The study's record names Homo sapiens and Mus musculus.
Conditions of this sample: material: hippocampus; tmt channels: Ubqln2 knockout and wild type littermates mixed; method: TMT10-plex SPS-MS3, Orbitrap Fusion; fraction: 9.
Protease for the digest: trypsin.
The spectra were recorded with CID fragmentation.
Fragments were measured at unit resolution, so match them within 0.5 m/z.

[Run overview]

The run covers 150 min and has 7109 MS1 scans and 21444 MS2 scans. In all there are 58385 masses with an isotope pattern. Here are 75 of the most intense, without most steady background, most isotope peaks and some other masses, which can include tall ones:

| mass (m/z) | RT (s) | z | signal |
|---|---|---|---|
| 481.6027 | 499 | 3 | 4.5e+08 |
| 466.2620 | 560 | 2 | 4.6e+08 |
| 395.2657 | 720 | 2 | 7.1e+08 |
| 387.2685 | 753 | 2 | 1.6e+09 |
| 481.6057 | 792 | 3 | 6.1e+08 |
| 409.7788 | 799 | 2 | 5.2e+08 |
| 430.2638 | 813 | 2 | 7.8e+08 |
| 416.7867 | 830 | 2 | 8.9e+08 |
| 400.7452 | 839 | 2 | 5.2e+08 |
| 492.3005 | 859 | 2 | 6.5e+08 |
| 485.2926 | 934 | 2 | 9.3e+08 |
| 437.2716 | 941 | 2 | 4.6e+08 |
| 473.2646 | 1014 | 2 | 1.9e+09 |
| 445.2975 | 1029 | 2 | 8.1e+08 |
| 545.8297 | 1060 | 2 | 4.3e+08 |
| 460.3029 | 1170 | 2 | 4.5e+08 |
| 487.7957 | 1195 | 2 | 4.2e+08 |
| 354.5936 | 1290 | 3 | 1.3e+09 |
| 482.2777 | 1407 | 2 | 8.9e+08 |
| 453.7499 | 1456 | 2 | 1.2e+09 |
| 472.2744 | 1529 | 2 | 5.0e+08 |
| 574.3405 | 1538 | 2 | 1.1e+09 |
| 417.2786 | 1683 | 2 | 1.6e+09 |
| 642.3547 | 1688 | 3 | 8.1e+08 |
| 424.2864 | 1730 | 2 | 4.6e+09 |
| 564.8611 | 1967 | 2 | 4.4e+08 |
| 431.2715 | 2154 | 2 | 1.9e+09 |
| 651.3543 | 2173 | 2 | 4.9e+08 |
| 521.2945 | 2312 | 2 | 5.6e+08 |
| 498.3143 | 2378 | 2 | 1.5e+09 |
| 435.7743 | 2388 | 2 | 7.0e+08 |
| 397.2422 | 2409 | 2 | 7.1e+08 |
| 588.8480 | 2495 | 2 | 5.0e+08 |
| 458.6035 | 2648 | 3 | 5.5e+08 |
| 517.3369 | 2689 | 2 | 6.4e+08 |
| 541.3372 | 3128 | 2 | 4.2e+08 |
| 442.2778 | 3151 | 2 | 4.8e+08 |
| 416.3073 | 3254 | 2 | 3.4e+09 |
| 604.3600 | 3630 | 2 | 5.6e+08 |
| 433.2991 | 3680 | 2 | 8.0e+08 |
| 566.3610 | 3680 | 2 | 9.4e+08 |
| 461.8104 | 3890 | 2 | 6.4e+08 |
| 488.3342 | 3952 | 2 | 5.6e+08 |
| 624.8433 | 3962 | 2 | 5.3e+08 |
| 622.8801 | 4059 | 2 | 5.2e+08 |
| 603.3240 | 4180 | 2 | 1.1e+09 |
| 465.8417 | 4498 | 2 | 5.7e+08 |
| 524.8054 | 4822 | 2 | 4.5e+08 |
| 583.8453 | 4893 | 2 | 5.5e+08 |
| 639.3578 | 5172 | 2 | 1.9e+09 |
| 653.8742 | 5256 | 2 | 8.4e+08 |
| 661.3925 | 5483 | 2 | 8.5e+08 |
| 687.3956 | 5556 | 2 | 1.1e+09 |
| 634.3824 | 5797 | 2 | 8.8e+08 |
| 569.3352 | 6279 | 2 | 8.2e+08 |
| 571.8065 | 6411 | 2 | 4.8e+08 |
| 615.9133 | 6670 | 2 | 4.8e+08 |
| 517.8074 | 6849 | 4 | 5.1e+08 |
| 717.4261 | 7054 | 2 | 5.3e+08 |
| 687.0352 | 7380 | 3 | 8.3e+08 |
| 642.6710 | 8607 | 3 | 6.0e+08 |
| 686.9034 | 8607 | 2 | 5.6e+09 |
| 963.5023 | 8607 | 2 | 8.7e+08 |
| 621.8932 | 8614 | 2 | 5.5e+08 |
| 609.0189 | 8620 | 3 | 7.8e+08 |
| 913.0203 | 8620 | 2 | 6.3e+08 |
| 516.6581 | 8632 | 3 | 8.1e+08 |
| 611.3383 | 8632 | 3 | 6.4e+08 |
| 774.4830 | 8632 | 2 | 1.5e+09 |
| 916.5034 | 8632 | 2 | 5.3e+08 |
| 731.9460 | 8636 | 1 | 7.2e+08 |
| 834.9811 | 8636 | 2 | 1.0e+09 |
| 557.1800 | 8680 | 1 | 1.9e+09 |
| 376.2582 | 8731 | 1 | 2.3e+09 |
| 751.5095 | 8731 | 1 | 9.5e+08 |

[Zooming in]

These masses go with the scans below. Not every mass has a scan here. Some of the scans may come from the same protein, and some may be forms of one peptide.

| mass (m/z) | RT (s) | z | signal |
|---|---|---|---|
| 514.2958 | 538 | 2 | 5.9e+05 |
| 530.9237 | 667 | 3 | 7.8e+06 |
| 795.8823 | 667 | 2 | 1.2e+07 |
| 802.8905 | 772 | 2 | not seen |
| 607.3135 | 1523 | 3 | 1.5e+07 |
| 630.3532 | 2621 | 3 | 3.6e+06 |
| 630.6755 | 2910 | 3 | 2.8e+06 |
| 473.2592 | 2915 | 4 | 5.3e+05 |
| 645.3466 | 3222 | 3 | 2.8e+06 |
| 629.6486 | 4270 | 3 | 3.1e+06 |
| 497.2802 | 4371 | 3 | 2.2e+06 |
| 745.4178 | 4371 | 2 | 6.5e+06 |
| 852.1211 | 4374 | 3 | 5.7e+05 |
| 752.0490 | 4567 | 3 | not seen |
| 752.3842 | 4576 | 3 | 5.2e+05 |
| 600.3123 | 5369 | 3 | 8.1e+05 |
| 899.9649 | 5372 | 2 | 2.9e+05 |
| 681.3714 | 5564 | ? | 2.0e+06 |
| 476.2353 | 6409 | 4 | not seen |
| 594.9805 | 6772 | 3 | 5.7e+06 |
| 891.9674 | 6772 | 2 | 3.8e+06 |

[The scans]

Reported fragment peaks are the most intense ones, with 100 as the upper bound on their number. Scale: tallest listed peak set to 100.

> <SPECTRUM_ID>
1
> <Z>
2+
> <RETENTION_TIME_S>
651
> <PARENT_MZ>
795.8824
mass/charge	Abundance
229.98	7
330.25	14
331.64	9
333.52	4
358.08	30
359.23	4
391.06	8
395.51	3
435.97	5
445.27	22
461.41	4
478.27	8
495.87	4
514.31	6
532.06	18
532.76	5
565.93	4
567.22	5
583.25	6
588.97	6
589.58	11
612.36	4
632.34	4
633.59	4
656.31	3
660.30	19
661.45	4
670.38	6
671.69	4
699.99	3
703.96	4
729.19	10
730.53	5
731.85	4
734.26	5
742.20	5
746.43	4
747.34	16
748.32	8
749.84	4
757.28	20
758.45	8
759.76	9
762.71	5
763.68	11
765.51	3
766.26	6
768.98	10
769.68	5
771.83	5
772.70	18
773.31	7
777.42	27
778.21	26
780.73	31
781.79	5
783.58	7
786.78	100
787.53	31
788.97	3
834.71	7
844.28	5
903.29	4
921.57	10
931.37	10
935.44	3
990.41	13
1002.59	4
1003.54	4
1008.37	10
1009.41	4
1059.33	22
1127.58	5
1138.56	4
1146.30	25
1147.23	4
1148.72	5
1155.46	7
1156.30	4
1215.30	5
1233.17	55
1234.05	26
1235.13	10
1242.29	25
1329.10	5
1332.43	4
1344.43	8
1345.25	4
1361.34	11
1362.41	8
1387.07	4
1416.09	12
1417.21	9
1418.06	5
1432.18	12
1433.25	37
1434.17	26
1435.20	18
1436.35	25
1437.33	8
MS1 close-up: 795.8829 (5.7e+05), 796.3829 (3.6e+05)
Assigned peaks:
* 435.97 = y4+
* 583.25 = y5+
* 670.38 = y6+
* 757.28 = y7+
* 844.28 = y8+
* 931.37 = y9+
* 1059.33 = y11+
* 1146.30 = y12+
* 1233.17 = y13+
* 358.08 = b1+
* 445.27 = b2+
* 532.06 = b3+
* 660.30 = b5+
* 747.34 = b6+
* 1008.37 = b9+
* 1155.46 = b10+
* 1242.29 = b11+
* 1215.30 = y13-H2O+
* 729.19 = b6-H2O+
* 903.29 = b8-H2O+
* 990.41 = b9-H2O+
* 330.25 = a1+
* 632.34 = a5+
* 786.78 = precursor-H2O++
* 359.23 = b1+ isotope
* 661.45 = b5+ isotope
* 748.32 = b6+ isotope
* 758.45 = y7+ isotope
* 1009.41 = b9+ isotope
* 1147.23 = y12+ isotope
* 1156.30 = b10+ isotope
* 1234.05 = y13+ isotope
Hits:
#1 [TMT6plex]-QSSGASSSSFSSSR (high)
Source protein: ATP-dependent RNA helicase DDX3X (Ddx3x, Q62167)

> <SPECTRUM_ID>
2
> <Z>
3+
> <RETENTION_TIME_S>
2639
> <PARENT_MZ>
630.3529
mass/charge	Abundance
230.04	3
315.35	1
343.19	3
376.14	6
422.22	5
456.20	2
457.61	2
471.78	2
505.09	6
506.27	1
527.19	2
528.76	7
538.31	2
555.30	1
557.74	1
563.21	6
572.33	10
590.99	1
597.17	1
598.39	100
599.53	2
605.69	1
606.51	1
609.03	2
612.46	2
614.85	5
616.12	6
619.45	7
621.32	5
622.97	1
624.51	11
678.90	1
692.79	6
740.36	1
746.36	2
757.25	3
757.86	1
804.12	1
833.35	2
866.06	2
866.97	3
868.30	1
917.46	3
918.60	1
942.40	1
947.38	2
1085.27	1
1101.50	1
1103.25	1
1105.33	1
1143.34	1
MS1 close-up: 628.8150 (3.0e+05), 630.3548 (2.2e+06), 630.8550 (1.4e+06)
Assigned peaks:
* 376.14 = y1+
* 505.09 = y2+
* 422.22 = b5++
* 471.78 = b6++
* 528.76 = b7++
* 572.33 = b8++
* 692.79 = b10++
* 757.25 = b11++
* 563.21 = b8-H2O++
* 624.51 = precursor-H2O+++
* 506.27 = y2+ isotope
Hits:
#1 [TMT6plex]-RAEQEVNSLQEK[TMT6plex] (high)
Source protein: Ecotropic viral integration site 5 (Evi5, E9PWR7)

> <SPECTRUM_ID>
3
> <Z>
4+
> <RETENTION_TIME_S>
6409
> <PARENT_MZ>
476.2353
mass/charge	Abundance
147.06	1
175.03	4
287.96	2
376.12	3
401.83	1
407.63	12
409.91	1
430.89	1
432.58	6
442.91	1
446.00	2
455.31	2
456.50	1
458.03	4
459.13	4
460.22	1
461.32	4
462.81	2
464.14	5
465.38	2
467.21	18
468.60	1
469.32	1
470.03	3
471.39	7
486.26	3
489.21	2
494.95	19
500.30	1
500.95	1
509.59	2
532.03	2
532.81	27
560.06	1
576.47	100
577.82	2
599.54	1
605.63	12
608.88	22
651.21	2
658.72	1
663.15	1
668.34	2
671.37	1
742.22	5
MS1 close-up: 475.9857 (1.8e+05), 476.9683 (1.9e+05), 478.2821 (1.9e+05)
Assigned peaks:
* 175.03 = y1+
* 576.47 = y6+ or y12++
* 471.39 = precursor-H2O++++
Hits:
#1 [TMT6plex]-EQMMNSSISSGSGSLR with an M+2 precursor (very low)
Source protein: Disks large homolog 1 (DLG1, Q12959, Homo sapiens), if the peptide is right

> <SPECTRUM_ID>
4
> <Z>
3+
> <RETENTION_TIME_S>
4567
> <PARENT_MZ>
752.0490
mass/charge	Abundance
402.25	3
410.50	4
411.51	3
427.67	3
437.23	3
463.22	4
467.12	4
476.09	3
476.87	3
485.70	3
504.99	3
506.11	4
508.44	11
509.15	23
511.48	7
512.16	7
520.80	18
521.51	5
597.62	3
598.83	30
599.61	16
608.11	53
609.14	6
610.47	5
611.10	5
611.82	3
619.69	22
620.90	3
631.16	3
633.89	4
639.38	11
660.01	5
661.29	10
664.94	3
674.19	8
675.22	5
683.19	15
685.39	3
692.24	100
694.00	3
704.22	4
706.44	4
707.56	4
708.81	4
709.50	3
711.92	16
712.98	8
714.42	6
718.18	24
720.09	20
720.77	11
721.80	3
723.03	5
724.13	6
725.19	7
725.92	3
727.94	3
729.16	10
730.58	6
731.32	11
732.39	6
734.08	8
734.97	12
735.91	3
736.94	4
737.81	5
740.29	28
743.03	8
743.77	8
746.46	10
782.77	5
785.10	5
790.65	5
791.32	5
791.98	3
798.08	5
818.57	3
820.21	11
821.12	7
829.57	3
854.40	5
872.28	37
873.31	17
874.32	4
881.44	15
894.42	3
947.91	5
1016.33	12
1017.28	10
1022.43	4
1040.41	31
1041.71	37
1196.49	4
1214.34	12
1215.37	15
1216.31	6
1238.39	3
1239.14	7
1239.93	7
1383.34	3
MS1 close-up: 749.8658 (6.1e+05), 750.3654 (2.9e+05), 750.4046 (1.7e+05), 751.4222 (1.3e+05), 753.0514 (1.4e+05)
Assigned peaks:
* 476.09 = y4+
* 820.21 = y7+
* 1016.33 = y9+
* 509.15 = y9++
* 1214.34 = y11+
* 608.11 = y11++
* 692.24 = y13++
* 674.19 = b5+
* 872.28 = b7+
* 520.80 = b9++
* 1238.39 = b11+
* 619.69 = b11++
* 718.18 = b13++
* 598.83 = y11-H2O++
* 683.19 = y13-NH3++ or y13-H2O++
* 1040.41 = b9+ or b19++
* 821.12 = y7+ isotope
* 873.31 = b7+ isotope
Hits:
#1 [TMT6plex]-GQDGSPTPAPTPVC[Carbamidomethyl]PSTSLR (fairly high)
Source protein: Cullin-9 (Cul9, Q80TT8)

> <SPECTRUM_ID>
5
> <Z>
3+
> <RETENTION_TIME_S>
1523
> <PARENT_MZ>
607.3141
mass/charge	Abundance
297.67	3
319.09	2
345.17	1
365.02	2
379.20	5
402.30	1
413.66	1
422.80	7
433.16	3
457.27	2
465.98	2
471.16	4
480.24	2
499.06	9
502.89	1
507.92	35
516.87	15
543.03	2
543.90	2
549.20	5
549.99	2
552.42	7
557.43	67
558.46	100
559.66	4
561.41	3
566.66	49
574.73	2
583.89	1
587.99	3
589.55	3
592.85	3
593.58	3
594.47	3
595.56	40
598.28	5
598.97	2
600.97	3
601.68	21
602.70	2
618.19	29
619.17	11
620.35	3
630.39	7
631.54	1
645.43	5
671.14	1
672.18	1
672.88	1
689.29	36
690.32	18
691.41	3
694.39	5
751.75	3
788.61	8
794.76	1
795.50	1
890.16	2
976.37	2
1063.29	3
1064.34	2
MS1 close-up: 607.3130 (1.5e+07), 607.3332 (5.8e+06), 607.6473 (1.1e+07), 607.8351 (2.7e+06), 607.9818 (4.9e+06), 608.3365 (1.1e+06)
Assigned peaks:
* 433.16 = y4+
* 561.41 = y5+
* 618.19 = y6+
* 689.29 = y7+
* 788.61 = y8+
* 297.67 = b3++
* 379.20 = b4++
* 422.80 = b5++
* 516.87 = b7++
* 566.66 = b8++
* 630.39 = b10++
* 694.39 = b11++
* 507.92 = b7-H2O++
* 557.43 = b8-H2O++
* 619.17 = y6+ isotope
* 690.32 = y7+ isotope
Hits:
#1 [TMT6plex]-LHNYSSTVAGQNSGR (high)
Source protein: Glutamate receptor ionotropic, NMDA 2B (Grin2b, Q01097)

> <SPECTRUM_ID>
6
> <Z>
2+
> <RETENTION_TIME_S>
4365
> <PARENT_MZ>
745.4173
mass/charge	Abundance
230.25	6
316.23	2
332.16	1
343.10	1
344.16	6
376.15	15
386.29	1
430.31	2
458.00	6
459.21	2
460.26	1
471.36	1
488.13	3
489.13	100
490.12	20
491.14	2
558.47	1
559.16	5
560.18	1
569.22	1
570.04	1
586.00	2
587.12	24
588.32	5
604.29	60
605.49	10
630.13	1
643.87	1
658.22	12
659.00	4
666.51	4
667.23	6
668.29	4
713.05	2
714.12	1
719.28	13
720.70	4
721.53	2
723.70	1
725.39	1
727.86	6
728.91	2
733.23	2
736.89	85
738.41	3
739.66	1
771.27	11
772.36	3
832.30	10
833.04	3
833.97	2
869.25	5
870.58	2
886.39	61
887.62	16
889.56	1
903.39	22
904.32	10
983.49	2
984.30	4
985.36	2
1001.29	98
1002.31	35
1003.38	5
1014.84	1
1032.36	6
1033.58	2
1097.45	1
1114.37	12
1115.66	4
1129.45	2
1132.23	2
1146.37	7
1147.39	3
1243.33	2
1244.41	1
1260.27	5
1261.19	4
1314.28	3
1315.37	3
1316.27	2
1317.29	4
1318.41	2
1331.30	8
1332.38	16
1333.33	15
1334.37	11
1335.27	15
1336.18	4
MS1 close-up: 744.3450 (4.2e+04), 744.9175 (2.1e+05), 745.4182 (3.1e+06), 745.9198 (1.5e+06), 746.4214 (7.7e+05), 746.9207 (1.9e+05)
Assigned peaks:
* 376.15 = y1+
* 489.13 = y2+
* 604.29 = y3+
* 719.28 = y4+
* 832.30 = y5+
* 903.39 = y6+
* 1032.36 = y7+
* 1146.37 = y8+
* 344.16 = b1+
* 458.00 = b2+
* 587.12 = b3+
* 658.22 = b4+
* 771.27 = b5+
* 886.39 = b6+
* 1001.29 = b7+
* 1114.37 = b8+
* 1129.45 = y8-NH3+
* 869.25 = b6-NH3+
* 984.30 = b7-NH3+
* 559.16 = a3+
* 490.12 = y2+ isotope
* 772.36 = b5+ isotope
* 904.32 = y6+ isotope
* 985.36 = b7-NH3+ isotope
* 1002.31 = b7+ isotope
* 1147.39 = y8+ isotope
Hits:
#1 [TMT6plex]-NNEALDDLK[TMT6plex] (high)
Source protein: Endoplasmic reticulum junction formation protein lunapark (Lnpk, Q7TQ95)

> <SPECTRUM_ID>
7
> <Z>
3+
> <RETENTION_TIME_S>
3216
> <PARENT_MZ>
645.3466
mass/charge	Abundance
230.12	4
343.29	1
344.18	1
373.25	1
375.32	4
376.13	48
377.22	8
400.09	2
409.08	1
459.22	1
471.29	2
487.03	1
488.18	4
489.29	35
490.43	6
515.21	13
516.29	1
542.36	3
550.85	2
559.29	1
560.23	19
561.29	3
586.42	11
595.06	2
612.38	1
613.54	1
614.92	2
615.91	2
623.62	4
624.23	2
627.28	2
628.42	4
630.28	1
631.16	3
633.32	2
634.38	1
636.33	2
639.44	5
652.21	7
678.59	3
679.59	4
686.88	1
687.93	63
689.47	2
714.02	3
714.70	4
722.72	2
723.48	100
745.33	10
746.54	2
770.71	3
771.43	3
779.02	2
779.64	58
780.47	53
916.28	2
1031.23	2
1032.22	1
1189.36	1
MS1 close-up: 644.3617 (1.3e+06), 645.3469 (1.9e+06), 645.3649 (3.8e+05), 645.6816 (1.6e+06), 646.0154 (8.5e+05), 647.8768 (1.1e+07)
Assigned peaks:
* 376.13 = y1+
* 489.29 = y2+
* 560.23 = y3+
* 745.33 = y6+
* 400.09 = b2+
* 1031.23 = b8+
* 623.62 = b11++
* 652.21 = b12++
* 687.93 = b13++
* 723.48 = b14++
* 779.64 = b15++
* 471.29 = y2-H2O+
* 542.36 = y3-H2O+
* 770.71 = b15-H2O++
* 586.42 = y11-H2O++ or b10-H2O++
* 377.22 = y1+ isotope
* 490.43 = y2+ isotope
* 561.29 = y3+ isotope
* 1032.22 = b8+ isotope
Hits:
#1 [TMT6plex]-AVSEEGNDSAGGAALK[TMT6plex] (high)
Source protein: Phosphodiesterase (Pde4d, E9PVU7)

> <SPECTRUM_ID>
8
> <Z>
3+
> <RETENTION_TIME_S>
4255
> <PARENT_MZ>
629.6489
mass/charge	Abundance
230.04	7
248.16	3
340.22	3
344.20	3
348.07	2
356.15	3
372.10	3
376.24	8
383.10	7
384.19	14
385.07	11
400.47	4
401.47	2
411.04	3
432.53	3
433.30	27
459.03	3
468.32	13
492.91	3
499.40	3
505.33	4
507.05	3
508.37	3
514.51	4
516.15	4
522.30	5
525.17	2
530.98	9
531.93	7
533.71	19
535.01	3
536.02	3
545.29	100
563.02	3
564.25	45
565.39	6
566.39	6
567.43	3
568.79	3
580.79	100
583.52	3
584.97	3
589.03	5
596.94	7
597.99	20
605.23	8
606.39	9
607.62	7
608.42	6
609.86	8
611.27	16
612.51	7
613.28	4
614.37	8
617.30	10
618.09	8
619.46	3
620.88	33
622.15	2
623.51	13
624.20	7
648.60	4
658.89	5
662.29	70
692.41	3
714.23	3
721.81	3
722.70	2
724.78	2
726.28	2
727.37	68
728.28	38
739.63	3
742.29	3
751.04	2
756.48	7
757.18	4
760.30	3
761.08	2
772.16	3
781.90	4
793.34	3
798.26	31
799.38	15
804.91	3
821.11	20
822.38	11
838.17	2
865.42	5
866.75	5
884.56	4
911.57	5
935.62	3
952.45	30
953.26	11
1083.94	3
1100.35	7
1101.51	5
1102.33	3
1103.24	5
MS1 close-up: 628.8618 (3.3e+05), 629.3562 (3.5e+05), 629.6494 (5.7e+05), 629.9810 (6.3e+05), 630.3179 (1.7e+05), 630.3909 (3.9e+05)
Assigned peaks:
* 376.24 = y1+
* 433.30 = y2+
* 564.25 = y3+
* 727.37 = y4+
* 798.26 = y5+
* 468.32 = y6++
* 533.71 = y7++
* 597.99 = y8++
* 344.20 = b1+
* 692.41 = b4+
* 821.11 = b5+
* 952.45 = b6+
* 545.29 = b7++
* 580.79 = b8++
* 662.29 = b9++
* 565.39 = y3+ isotope
* 728.28 = y4+ isotope
* 799.38 = y5+ isotope
* 953.26 = b6+ isotope
Hits:
#1 [TMT6plex]-NNYAEMHAYMGK[TMT6plex] (high)
Source protein: Glutamate receptor ionotropic, NMDA 2B (Grin2b, Q01097)

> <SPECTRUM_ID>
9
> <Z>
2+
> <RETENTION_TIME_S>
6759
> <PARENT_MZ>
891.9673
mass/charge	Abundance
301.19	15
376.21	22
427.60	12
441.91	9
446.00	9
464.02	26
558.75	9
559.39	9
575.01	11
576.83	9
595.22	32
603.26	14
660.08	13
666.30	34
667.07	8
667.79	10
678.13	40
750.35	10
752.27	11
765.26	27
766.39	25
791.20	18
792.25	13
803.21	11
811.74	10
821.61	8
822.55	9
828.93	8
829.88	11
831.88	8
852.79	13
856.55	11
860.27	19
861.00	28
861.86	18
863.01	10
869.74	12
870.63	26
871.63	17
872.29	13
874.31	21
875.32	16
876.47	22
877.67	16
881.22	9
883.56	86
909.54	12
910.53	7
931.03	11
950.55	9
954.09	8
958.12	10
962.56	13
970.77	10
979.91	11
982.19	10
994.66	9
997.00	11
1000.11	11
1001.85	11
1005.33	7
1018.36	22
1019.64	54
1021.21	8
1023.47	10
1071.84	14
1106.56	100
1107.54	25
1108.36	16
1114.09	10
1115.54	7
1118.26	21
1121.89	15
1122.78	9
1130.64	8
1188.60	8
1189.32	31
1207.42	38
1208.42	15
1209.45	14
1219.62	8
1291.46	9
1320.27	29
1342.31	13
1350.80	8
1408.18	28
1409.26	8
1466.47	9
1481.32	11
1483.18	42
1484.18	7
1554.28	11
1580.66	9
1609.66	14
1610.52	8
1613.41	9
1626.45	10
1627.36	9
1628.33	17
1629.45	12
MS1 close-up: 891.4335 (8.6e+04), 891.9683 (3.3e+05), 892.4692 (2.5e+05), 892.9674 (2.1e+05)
Assigned peaks:
* 874.31 = y7+
* 1018.36 = y9+
* 559.39 = y10++
* 1188.60 = y11+
* 301.19 = b1+
* 464.02 = b2+
* 595.22 = b3+
* 666.30 = b4+
* 765.26 = b5+
* 1350.80 = b11+
* 1005.33 = b8-NH3+
* 660.08 = y5+ or y12++
Hits:
#1 [TMT6plex]-AYMAVGSLTINEER (high)
Source protein: Glutamate receptor ionotropic, NMDA 2B (Grin2b, Q01097)

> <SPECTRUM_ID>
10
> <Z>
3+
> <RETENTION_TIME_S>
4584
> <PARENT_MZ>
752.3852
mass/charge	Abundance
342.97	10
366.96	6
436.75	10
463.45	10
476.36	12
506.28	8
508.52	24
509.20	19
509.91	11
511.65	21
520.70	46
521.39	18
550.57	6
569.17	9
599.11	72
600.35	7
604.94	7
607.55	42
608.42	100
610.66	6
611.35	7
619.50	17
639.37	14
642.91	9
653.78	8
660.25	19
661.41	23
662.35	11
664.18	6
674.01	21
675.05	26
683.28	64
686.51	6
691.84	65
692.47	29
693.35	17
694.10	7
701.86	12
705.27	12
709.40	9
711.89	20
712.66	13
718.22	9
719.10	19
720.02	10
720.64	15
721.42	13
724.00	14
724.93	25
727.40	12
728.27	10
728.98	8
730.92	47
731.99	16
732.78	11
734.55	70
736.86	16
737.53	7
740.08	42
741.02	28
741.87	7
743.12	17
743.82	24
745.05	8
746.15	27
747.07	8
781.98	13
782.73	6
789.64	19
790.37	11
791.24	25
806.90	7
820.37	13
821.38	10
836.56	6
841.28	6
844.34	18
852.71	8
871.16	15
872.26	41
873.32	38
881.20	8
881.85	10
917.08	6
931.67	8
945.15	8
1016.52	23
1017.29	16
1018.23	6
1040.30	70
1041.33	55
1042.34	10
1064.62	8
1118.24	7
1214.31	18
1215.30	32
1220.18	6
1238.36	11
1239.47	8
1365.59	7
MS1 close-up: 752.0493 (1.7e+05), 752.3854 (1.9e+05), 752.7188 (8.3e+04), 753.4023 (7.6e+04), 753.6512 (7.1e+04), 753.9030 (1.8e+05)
Assigned peaks:
* 660.25 = y6+
* 820.37 = y7+
* 1016.52 = y9+
* 1214.31 = y11+
* 607.55 = y11++
* 691.84 = y13++
* 791.24 = y15++
* 674.01 = b5+
* 872.26 = b7+
* 520.70 = b9++
* 1238.36 = b11+
* 1365.59 = y13-NH3+
* 610.66 = b11-H2O++
* 569.17 = b10++ or b4-H2O+
* 1040.30 = b9+ or b19++
* 746.15 = precursor-H2O+++
* 1239.47 = b11+ isotope
Hits:
#1 [TMT6plex]-GQDGSPTPAPTPVC[Carbamidomethyl]PSTSLR with an M+1 precursor (medium)
Source protein: Cullin-9 (Cul9, Q80TT8), if the peptide is right

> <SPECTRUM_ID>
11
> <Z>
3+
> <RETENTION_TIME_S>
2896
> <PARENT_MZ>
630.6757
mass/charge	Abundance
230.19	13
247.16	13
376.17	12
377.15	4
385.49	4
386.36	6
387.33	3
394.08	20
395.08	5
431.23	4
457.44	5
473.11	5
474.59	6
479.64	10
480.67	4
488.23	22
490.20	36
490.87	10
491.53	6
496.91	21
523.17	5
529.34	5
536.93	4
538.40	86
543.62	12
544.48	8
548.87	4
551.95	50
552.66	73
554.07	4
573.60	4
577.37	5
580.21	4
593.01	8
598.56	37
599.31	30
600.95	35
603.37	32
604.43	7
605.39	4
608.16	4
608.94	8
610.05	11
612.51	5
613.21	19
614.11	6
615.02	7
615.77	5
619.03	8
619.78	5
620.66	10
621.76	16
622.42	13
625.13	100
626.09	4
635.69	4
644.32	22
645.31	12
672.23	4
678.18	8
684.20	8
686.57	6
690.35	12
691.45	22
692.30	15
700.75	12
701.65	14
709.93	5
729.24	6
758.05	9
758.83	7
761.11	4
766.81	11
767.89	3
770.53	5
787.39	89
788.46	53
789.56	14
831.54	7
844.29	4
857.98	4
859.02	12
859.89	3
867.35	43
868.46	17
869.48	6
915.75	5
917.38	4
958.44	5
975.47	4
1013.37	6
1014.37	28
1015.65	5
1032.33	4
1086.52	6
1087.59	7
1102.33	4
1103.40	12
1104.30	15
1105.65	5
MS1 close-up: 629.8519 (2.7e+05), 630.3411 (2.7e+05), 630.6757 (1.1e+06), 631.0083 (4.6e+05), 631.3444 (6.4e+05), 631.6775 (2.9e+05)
Assigned peaks:
* 376.17 = y1+
* 490.20 = y2+
* 603.37 = y3+
* 690.35 = y4+
* 787.39 = y5+
* 386.36 = b1+
* 975.47 = b6+
* 488.23 = b6++
* 1103.40 = b7+
* 552.66 = b7++
* 600.95 = b8++
* 644.32 = b9++
* 758.05 = b11++
* 377.15 = y1+ isotope
* 604.43 = y3+ isotope
* 788.46 = y5+ isotope
Hits:
#1 [TMT6plex]-RSPMC[Carbamidomethyl]NQPSINK[TMT6plex] (high)
Source protein: Phosphodiesterase (Pde4d, E9PVU7)

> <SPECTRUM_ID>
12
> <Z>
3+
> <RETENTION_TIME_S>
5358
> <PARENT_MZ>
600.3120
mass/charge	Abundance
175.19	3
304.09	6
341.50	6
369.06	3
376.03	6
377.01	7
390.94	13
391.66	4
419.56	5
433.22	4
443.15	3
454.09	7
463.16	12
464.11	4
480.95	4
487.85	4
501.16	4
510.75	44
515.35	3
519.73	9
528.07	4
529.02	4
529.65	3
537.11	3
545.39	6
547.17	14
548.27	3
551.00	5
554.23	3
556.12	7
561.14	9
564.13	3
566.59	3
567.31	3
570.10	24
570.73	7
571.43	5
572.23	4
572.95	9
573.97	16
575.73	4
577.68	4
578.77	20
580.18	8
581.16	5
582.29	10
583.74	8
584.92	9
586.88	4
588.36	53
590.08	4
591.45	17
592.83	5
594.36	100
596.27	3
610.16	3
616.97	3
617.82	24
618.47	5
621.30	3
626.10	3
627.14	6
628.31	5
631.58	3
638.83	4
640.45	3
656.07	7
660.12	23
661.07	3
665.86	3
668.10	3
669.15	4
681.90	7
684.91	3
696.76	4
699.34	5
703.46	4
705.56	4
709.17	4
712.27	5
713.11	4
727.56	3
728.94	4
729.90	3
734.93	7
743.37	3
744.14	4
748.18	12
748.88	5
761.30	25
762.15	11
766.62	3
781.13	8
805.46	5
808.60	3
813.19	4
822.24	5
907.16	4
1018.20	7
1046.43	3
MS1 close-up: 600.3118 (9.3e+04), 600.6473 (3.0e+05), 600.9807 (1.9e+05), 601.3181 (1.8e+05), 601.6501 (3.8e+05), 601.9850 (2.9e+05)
Assigned peaks:
* 304.09 = y2+
* 547.17 = y4+
* 660.12 = y5+
* 761.30 = y6+
* 781.13 = b5+
* 463.16 = b7++
* 519.73 = b8++
* 570.10 = b9++
* 748.18 = b12++
* 510.75 = b8-H2O++
* 561.14 = b9-H2O++
* 617.82 = b10-H2O++
* 594.36 = precursor-H2O+++
* 548.27 = y4+ isotope
* 661.07 = y5+ isotope
* 762.15 = y6+ isotope
Hits:
#1 [TMT6plex]-AYM[Oxidation]AVGSLTINEER (high)
Source protein: Glutamate receptor ionotropic, NMDA 2B (Grin2b, Q01097)

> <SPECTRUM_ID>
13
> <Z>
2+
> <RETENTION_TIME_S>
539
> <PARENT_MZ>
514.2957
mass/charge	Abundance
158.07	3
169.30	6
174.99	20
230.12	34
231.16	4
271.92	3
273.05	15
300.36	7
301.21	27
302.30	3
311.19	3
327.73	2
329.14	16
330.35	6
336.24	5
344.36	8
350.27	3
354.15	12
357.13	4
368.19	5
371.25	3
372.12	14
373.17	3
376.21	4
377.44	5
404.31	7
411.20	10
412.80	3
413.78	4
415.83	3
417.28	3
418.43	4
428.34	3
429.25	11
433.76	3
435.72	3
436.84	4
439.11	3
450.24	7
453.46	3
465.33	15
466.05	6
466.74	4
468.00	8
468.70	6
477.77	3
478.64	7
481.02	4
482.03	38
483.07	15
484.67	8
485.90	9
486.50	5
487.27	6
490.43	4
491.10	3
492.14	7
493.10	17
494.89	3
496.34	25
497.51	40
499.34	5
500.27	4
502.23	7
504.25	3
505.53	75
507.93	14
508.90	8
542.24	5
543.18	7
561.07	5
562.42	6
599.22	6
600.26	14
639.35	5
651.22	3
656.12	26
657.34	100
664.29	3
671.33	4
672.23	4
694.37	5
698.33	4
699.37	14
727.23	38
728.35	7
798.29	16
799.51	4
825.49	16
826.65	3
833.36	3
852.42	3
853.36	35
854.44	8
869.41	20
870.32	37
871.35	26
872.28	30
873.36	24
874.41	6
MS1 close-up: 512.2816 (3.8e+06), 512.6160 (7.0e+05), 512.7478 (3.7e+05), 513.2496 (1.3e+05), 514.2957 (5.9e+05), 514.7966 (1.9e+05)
Assigned peaks:
* 174.99 = y1+
* 371.25 = y3+
* 542.24 = y6+
* 599.22 = y7+
* 656.12 = y8+
* 727.23 = y9+
* 301.21 = b1+
* 372.12 = b2+
* 429.25 = b3+
* 543.18 = b5+
* 600.26 = b6+
* 657.34 = b7+
* 853.36 = b9+
* 411.20 = b3-H2O+
* 273.05 = a1+
* 354.15 = b2-H2O+ or y3-NH3+
* 505.53 = precursor-H2O++
* 373.17 = b2+ isotope
* 728.35 = y9+ isotope
* 854.44 = b9+ isotope
Hits:
#1 [TMT6plex]-AAGGGGGPVR (high)
Source protein: WD and tetratricopeptide repeats protein 1 (Wdtc1, Q80ZK9)

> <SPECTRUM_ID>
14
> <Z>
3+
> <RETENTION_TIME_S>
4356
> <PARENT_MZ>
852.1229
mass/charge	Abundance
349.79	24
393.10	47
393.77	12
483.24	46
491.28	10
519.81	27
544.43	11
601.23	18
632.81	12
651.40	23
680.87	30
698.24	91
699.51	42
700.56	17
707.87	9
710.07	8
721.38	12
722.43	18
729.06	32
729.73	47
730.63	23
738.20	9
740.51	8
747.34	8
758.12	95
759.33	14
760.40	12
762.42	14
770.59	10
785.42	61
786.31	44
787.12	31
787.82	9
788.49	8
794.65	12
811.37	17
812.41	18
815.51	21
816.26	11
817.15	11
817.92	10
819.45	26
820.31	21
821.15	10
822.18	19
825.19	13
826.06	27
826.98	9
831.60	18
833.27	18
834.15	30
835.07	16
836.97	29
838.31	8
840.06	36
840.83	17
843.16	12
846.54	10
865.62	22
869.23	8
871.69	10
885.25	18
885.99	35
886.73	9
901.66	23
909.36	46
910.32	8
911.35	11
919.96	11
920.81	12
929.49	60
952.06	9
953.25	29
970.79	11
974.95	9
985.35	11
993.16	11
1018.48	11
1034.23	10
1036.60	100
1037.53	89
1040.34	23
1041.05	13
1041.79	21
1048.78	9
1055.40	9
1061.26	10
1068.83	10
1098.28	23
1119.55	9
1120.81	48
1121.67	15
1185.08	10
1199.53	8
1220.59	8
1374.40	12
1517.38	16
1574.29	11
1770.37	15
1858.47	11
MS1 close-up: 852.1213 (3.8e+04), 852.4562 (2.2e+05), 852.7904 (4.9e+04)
Assigned peaks:
* 544.43 = y3+
* 601.23 = y4+
* 698.24 = y5+
* 349.79 = y5++
* 785.42 = y6+
* 393.10 = y6++
* 491.28 = y8++
* 519.81 = y9++
* 680.87 = y12++
* 729.73 = y13++
* 758.12 = y14++
* 822.18 = y15++
* 865.62 = y16++
* 909.36 = y17++
* 1036.60 = y20++
* 1120.81 = y22++
* 1220.59 = y24++
* 483.24 = b5+
* 651.40 = b7+
* 738.20 = b8+
* 825.19 = b9+
* 1040.34 = b11+
* 787.82 = b17++
* 919.96 = b20-H2O++
Hits:
#1 NLSPAPASSSQGPPPQGPVSPGPAK[TMT6plex] (high)
Source protein: Endoplasmic reticulum junction formation protein lunapark (Lnpk, Q7TQ95)

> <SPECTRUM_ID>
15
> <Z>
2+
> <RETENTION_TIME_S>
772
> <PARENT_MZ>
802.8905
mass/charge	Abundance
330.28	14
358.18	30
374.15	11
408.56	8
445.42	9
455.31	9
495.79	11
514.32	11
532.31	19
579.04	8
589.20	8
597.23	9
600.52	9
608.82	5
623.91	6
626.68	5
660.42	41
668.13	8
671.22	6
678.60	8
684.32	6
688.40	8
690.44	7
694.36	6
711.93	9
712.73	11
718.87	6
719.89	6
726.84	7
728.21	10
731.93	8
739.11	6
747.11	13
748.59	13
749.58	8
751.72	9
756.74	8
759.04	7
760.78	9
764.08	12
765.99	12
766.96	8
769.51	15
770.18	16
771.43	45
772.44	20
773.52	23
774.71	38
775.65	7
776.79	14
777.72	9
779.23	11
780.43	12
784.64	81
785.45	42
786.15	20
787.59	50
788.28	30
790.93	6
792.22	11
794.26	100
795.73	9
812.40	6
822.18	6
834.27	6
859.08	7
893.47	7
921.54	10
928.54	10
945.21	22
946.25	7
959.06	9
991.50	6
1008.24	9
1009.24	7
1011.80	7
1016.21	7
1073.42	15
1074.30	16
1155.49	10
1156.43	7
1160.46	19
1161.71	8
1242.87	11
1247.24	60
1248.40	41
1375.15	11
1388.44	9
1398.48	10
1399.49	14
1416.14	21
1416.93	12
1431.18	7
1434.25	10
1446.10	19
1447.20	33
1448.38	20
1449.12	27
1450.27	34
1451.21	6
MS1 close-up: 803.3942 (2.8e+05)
Relative to scan 1, this peptide measures about 14.02 Da heavier. Recurring here: that scan's b1+, b2+, b3+, b5+, b6+, b9+ and b10+. Moved by the same mass: scan 1's y5+ to 597.23, y6+ to 684.32, y7+ to 771.43, y9+ to 945.21, y11+ to 1073.42.
Assigned peaks:
* 597.23 = y5+
* 684.32 = y6+
* 771.43 = y7+
* 945.21 = y9+
* 1073.42 = y11+
* 1160.46 = y12+
* 1247.24 = y13+
* 358.18 = b1+
* 445.42 = b2+
* 532.31 = b3+
* 589.20 = b4+
* 660.42 = b5+
* 747.11 = b6+
* 834.27 = b7+
* 921.54 = b8+
* 1008.24 = b9+
* 1155.49 = b10+
* 514.32 = b3-H2O+
* 991.50 = b9-NH3+
* 1398.48 = b13-H2O+
* 1399.49 = b13-NH3+
* 330.28 = a1+
* 893.47 = a8+
* 794.26 = precursor-H2O++
* 772.44 = y7+ isotope
* 946.25 = y9+ isotope
* 1009.24 = b9+ isotope
* 1156.43 = b10+ isotope
* 1248.40 = y13+ isotope
Hits:
#1 [TMT6plex]-QSSGASSSSFSSSR[Methyl] (fairly high)
Source protein: ATP-dependent RNA helicase DDX3X (Ddx3x, Q62167)

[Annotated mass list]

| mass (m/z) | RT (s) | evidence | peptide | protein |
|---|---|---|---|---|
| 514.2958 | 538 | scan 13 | [TMT6plex]-AAGGGGGPVR | Wdtc1 |
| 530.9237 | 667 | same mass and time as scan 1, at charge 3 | [TMT6plex]-QSSGASSSSFSSSR | Ddx3x |
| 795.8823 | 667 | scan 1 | [TMT6plex]-QSSGASSSSFSSSR | Ddx3x |
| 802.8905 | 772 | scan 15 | [TMT6plex]-QSSGASSSSFSSSR[Methyl] | Ddx3x |
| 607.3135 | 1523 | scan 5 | [TMT6plex]-LHNYSSTVAGQNSGR | Grin2b |
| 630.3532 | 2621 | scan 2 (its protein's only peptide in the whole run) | [TMT6plex]-RAEQEVNSLQEK[TMT6plex] | Evi5 (rests on one peptide) |
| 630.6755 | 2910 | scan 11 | [TMT6plex]-RSPMC[Carbamidomethyl]NQPSINK[TMT6plex] | Pde4d |
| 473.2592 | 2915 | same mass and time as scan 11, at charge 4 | [TMT6plex]-RSPMC[Carbamidomethyl]NQPSINK[TMT6plex] | Pde4d |
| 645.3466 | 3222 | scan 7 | [TMT6plex]-AVSEEGNDSAGGAALK[TMT6plex] | Pde4d |
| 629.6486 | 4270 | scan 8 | [TMT6plex]-NNYAEMHAYMGK[TMT6plex] | Grin2b |
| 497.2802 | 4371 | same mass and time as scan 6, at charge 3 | [TMT6plex]-NNEALDDLK[TMT6plex] | Lnpk |
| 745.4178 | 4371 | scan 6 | [TMT6plex]-NNEALDDLK[TMT6plex] | Lnpk |
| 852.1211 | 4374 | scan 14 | NLSPAPASSSQGPPPQGPVSPGPAK[TMT6plex] | Lnpk |
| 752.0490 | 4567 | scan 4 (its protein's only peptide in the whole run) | [TMT6plex]-GQDGSPTPAPTPVC[Carbamidomethyl]PSTSLR | Cul9 (rests on one peptide) |
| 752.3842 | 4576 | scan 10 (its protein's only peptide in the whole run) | [TMT6plex]-GQDGSPTPAPTPVC[Carbamidomethyl]PSTSLR with an M+1 precursor (uncertain) | Cul9, if the peptide is right (rests on one peptide) |
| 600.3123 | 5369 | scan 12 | [TMT6plex]-AYM[Oxidation]AVGSLTINEER | Grin2b |
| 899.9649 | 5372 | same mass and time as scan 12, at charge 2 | [TMT6plex]-AYM[Oxidation]AVGSLTINEER | Grin2b |
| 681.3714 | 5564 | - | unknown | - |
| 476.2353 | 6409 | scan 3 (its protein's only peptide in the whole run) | [TMT6plex]-EQMMNSSISSGSGSLR with an M+2 precursor (only a guess) | DLG1, if the peptide is right (rests on one peptide) |
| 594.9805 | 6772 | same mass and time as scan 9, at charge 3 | [TMT6plex]-AYMAVGSLTINEER | Grin2b |
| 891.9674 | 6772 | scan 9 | [TMT6plex]-AYMAVGSLTINEER | Grin2b |

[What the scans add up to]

- Scans 5, 8, 9 and 12: 3 peptides of Glutamate receptor ionotropic, NMDA 2B (Grin2b, Q01097). These scans cover residues 506-519, 697-708 and 1222-1236 of its 1482 residues.
- Scans 6 and 14: 2 peptides of Endoplasmic reticulum junction formation protein lunapark (Lnpk, Q7TQ95). These scans cover residues 105-113 and 175-199 of its 425 residues.
- Scans 7 and 11: 2 peptides of Phosphodiesterase (Pde4d, E9PVU7). These scans cover residues 12-27 and 249-260 of its 803 residues.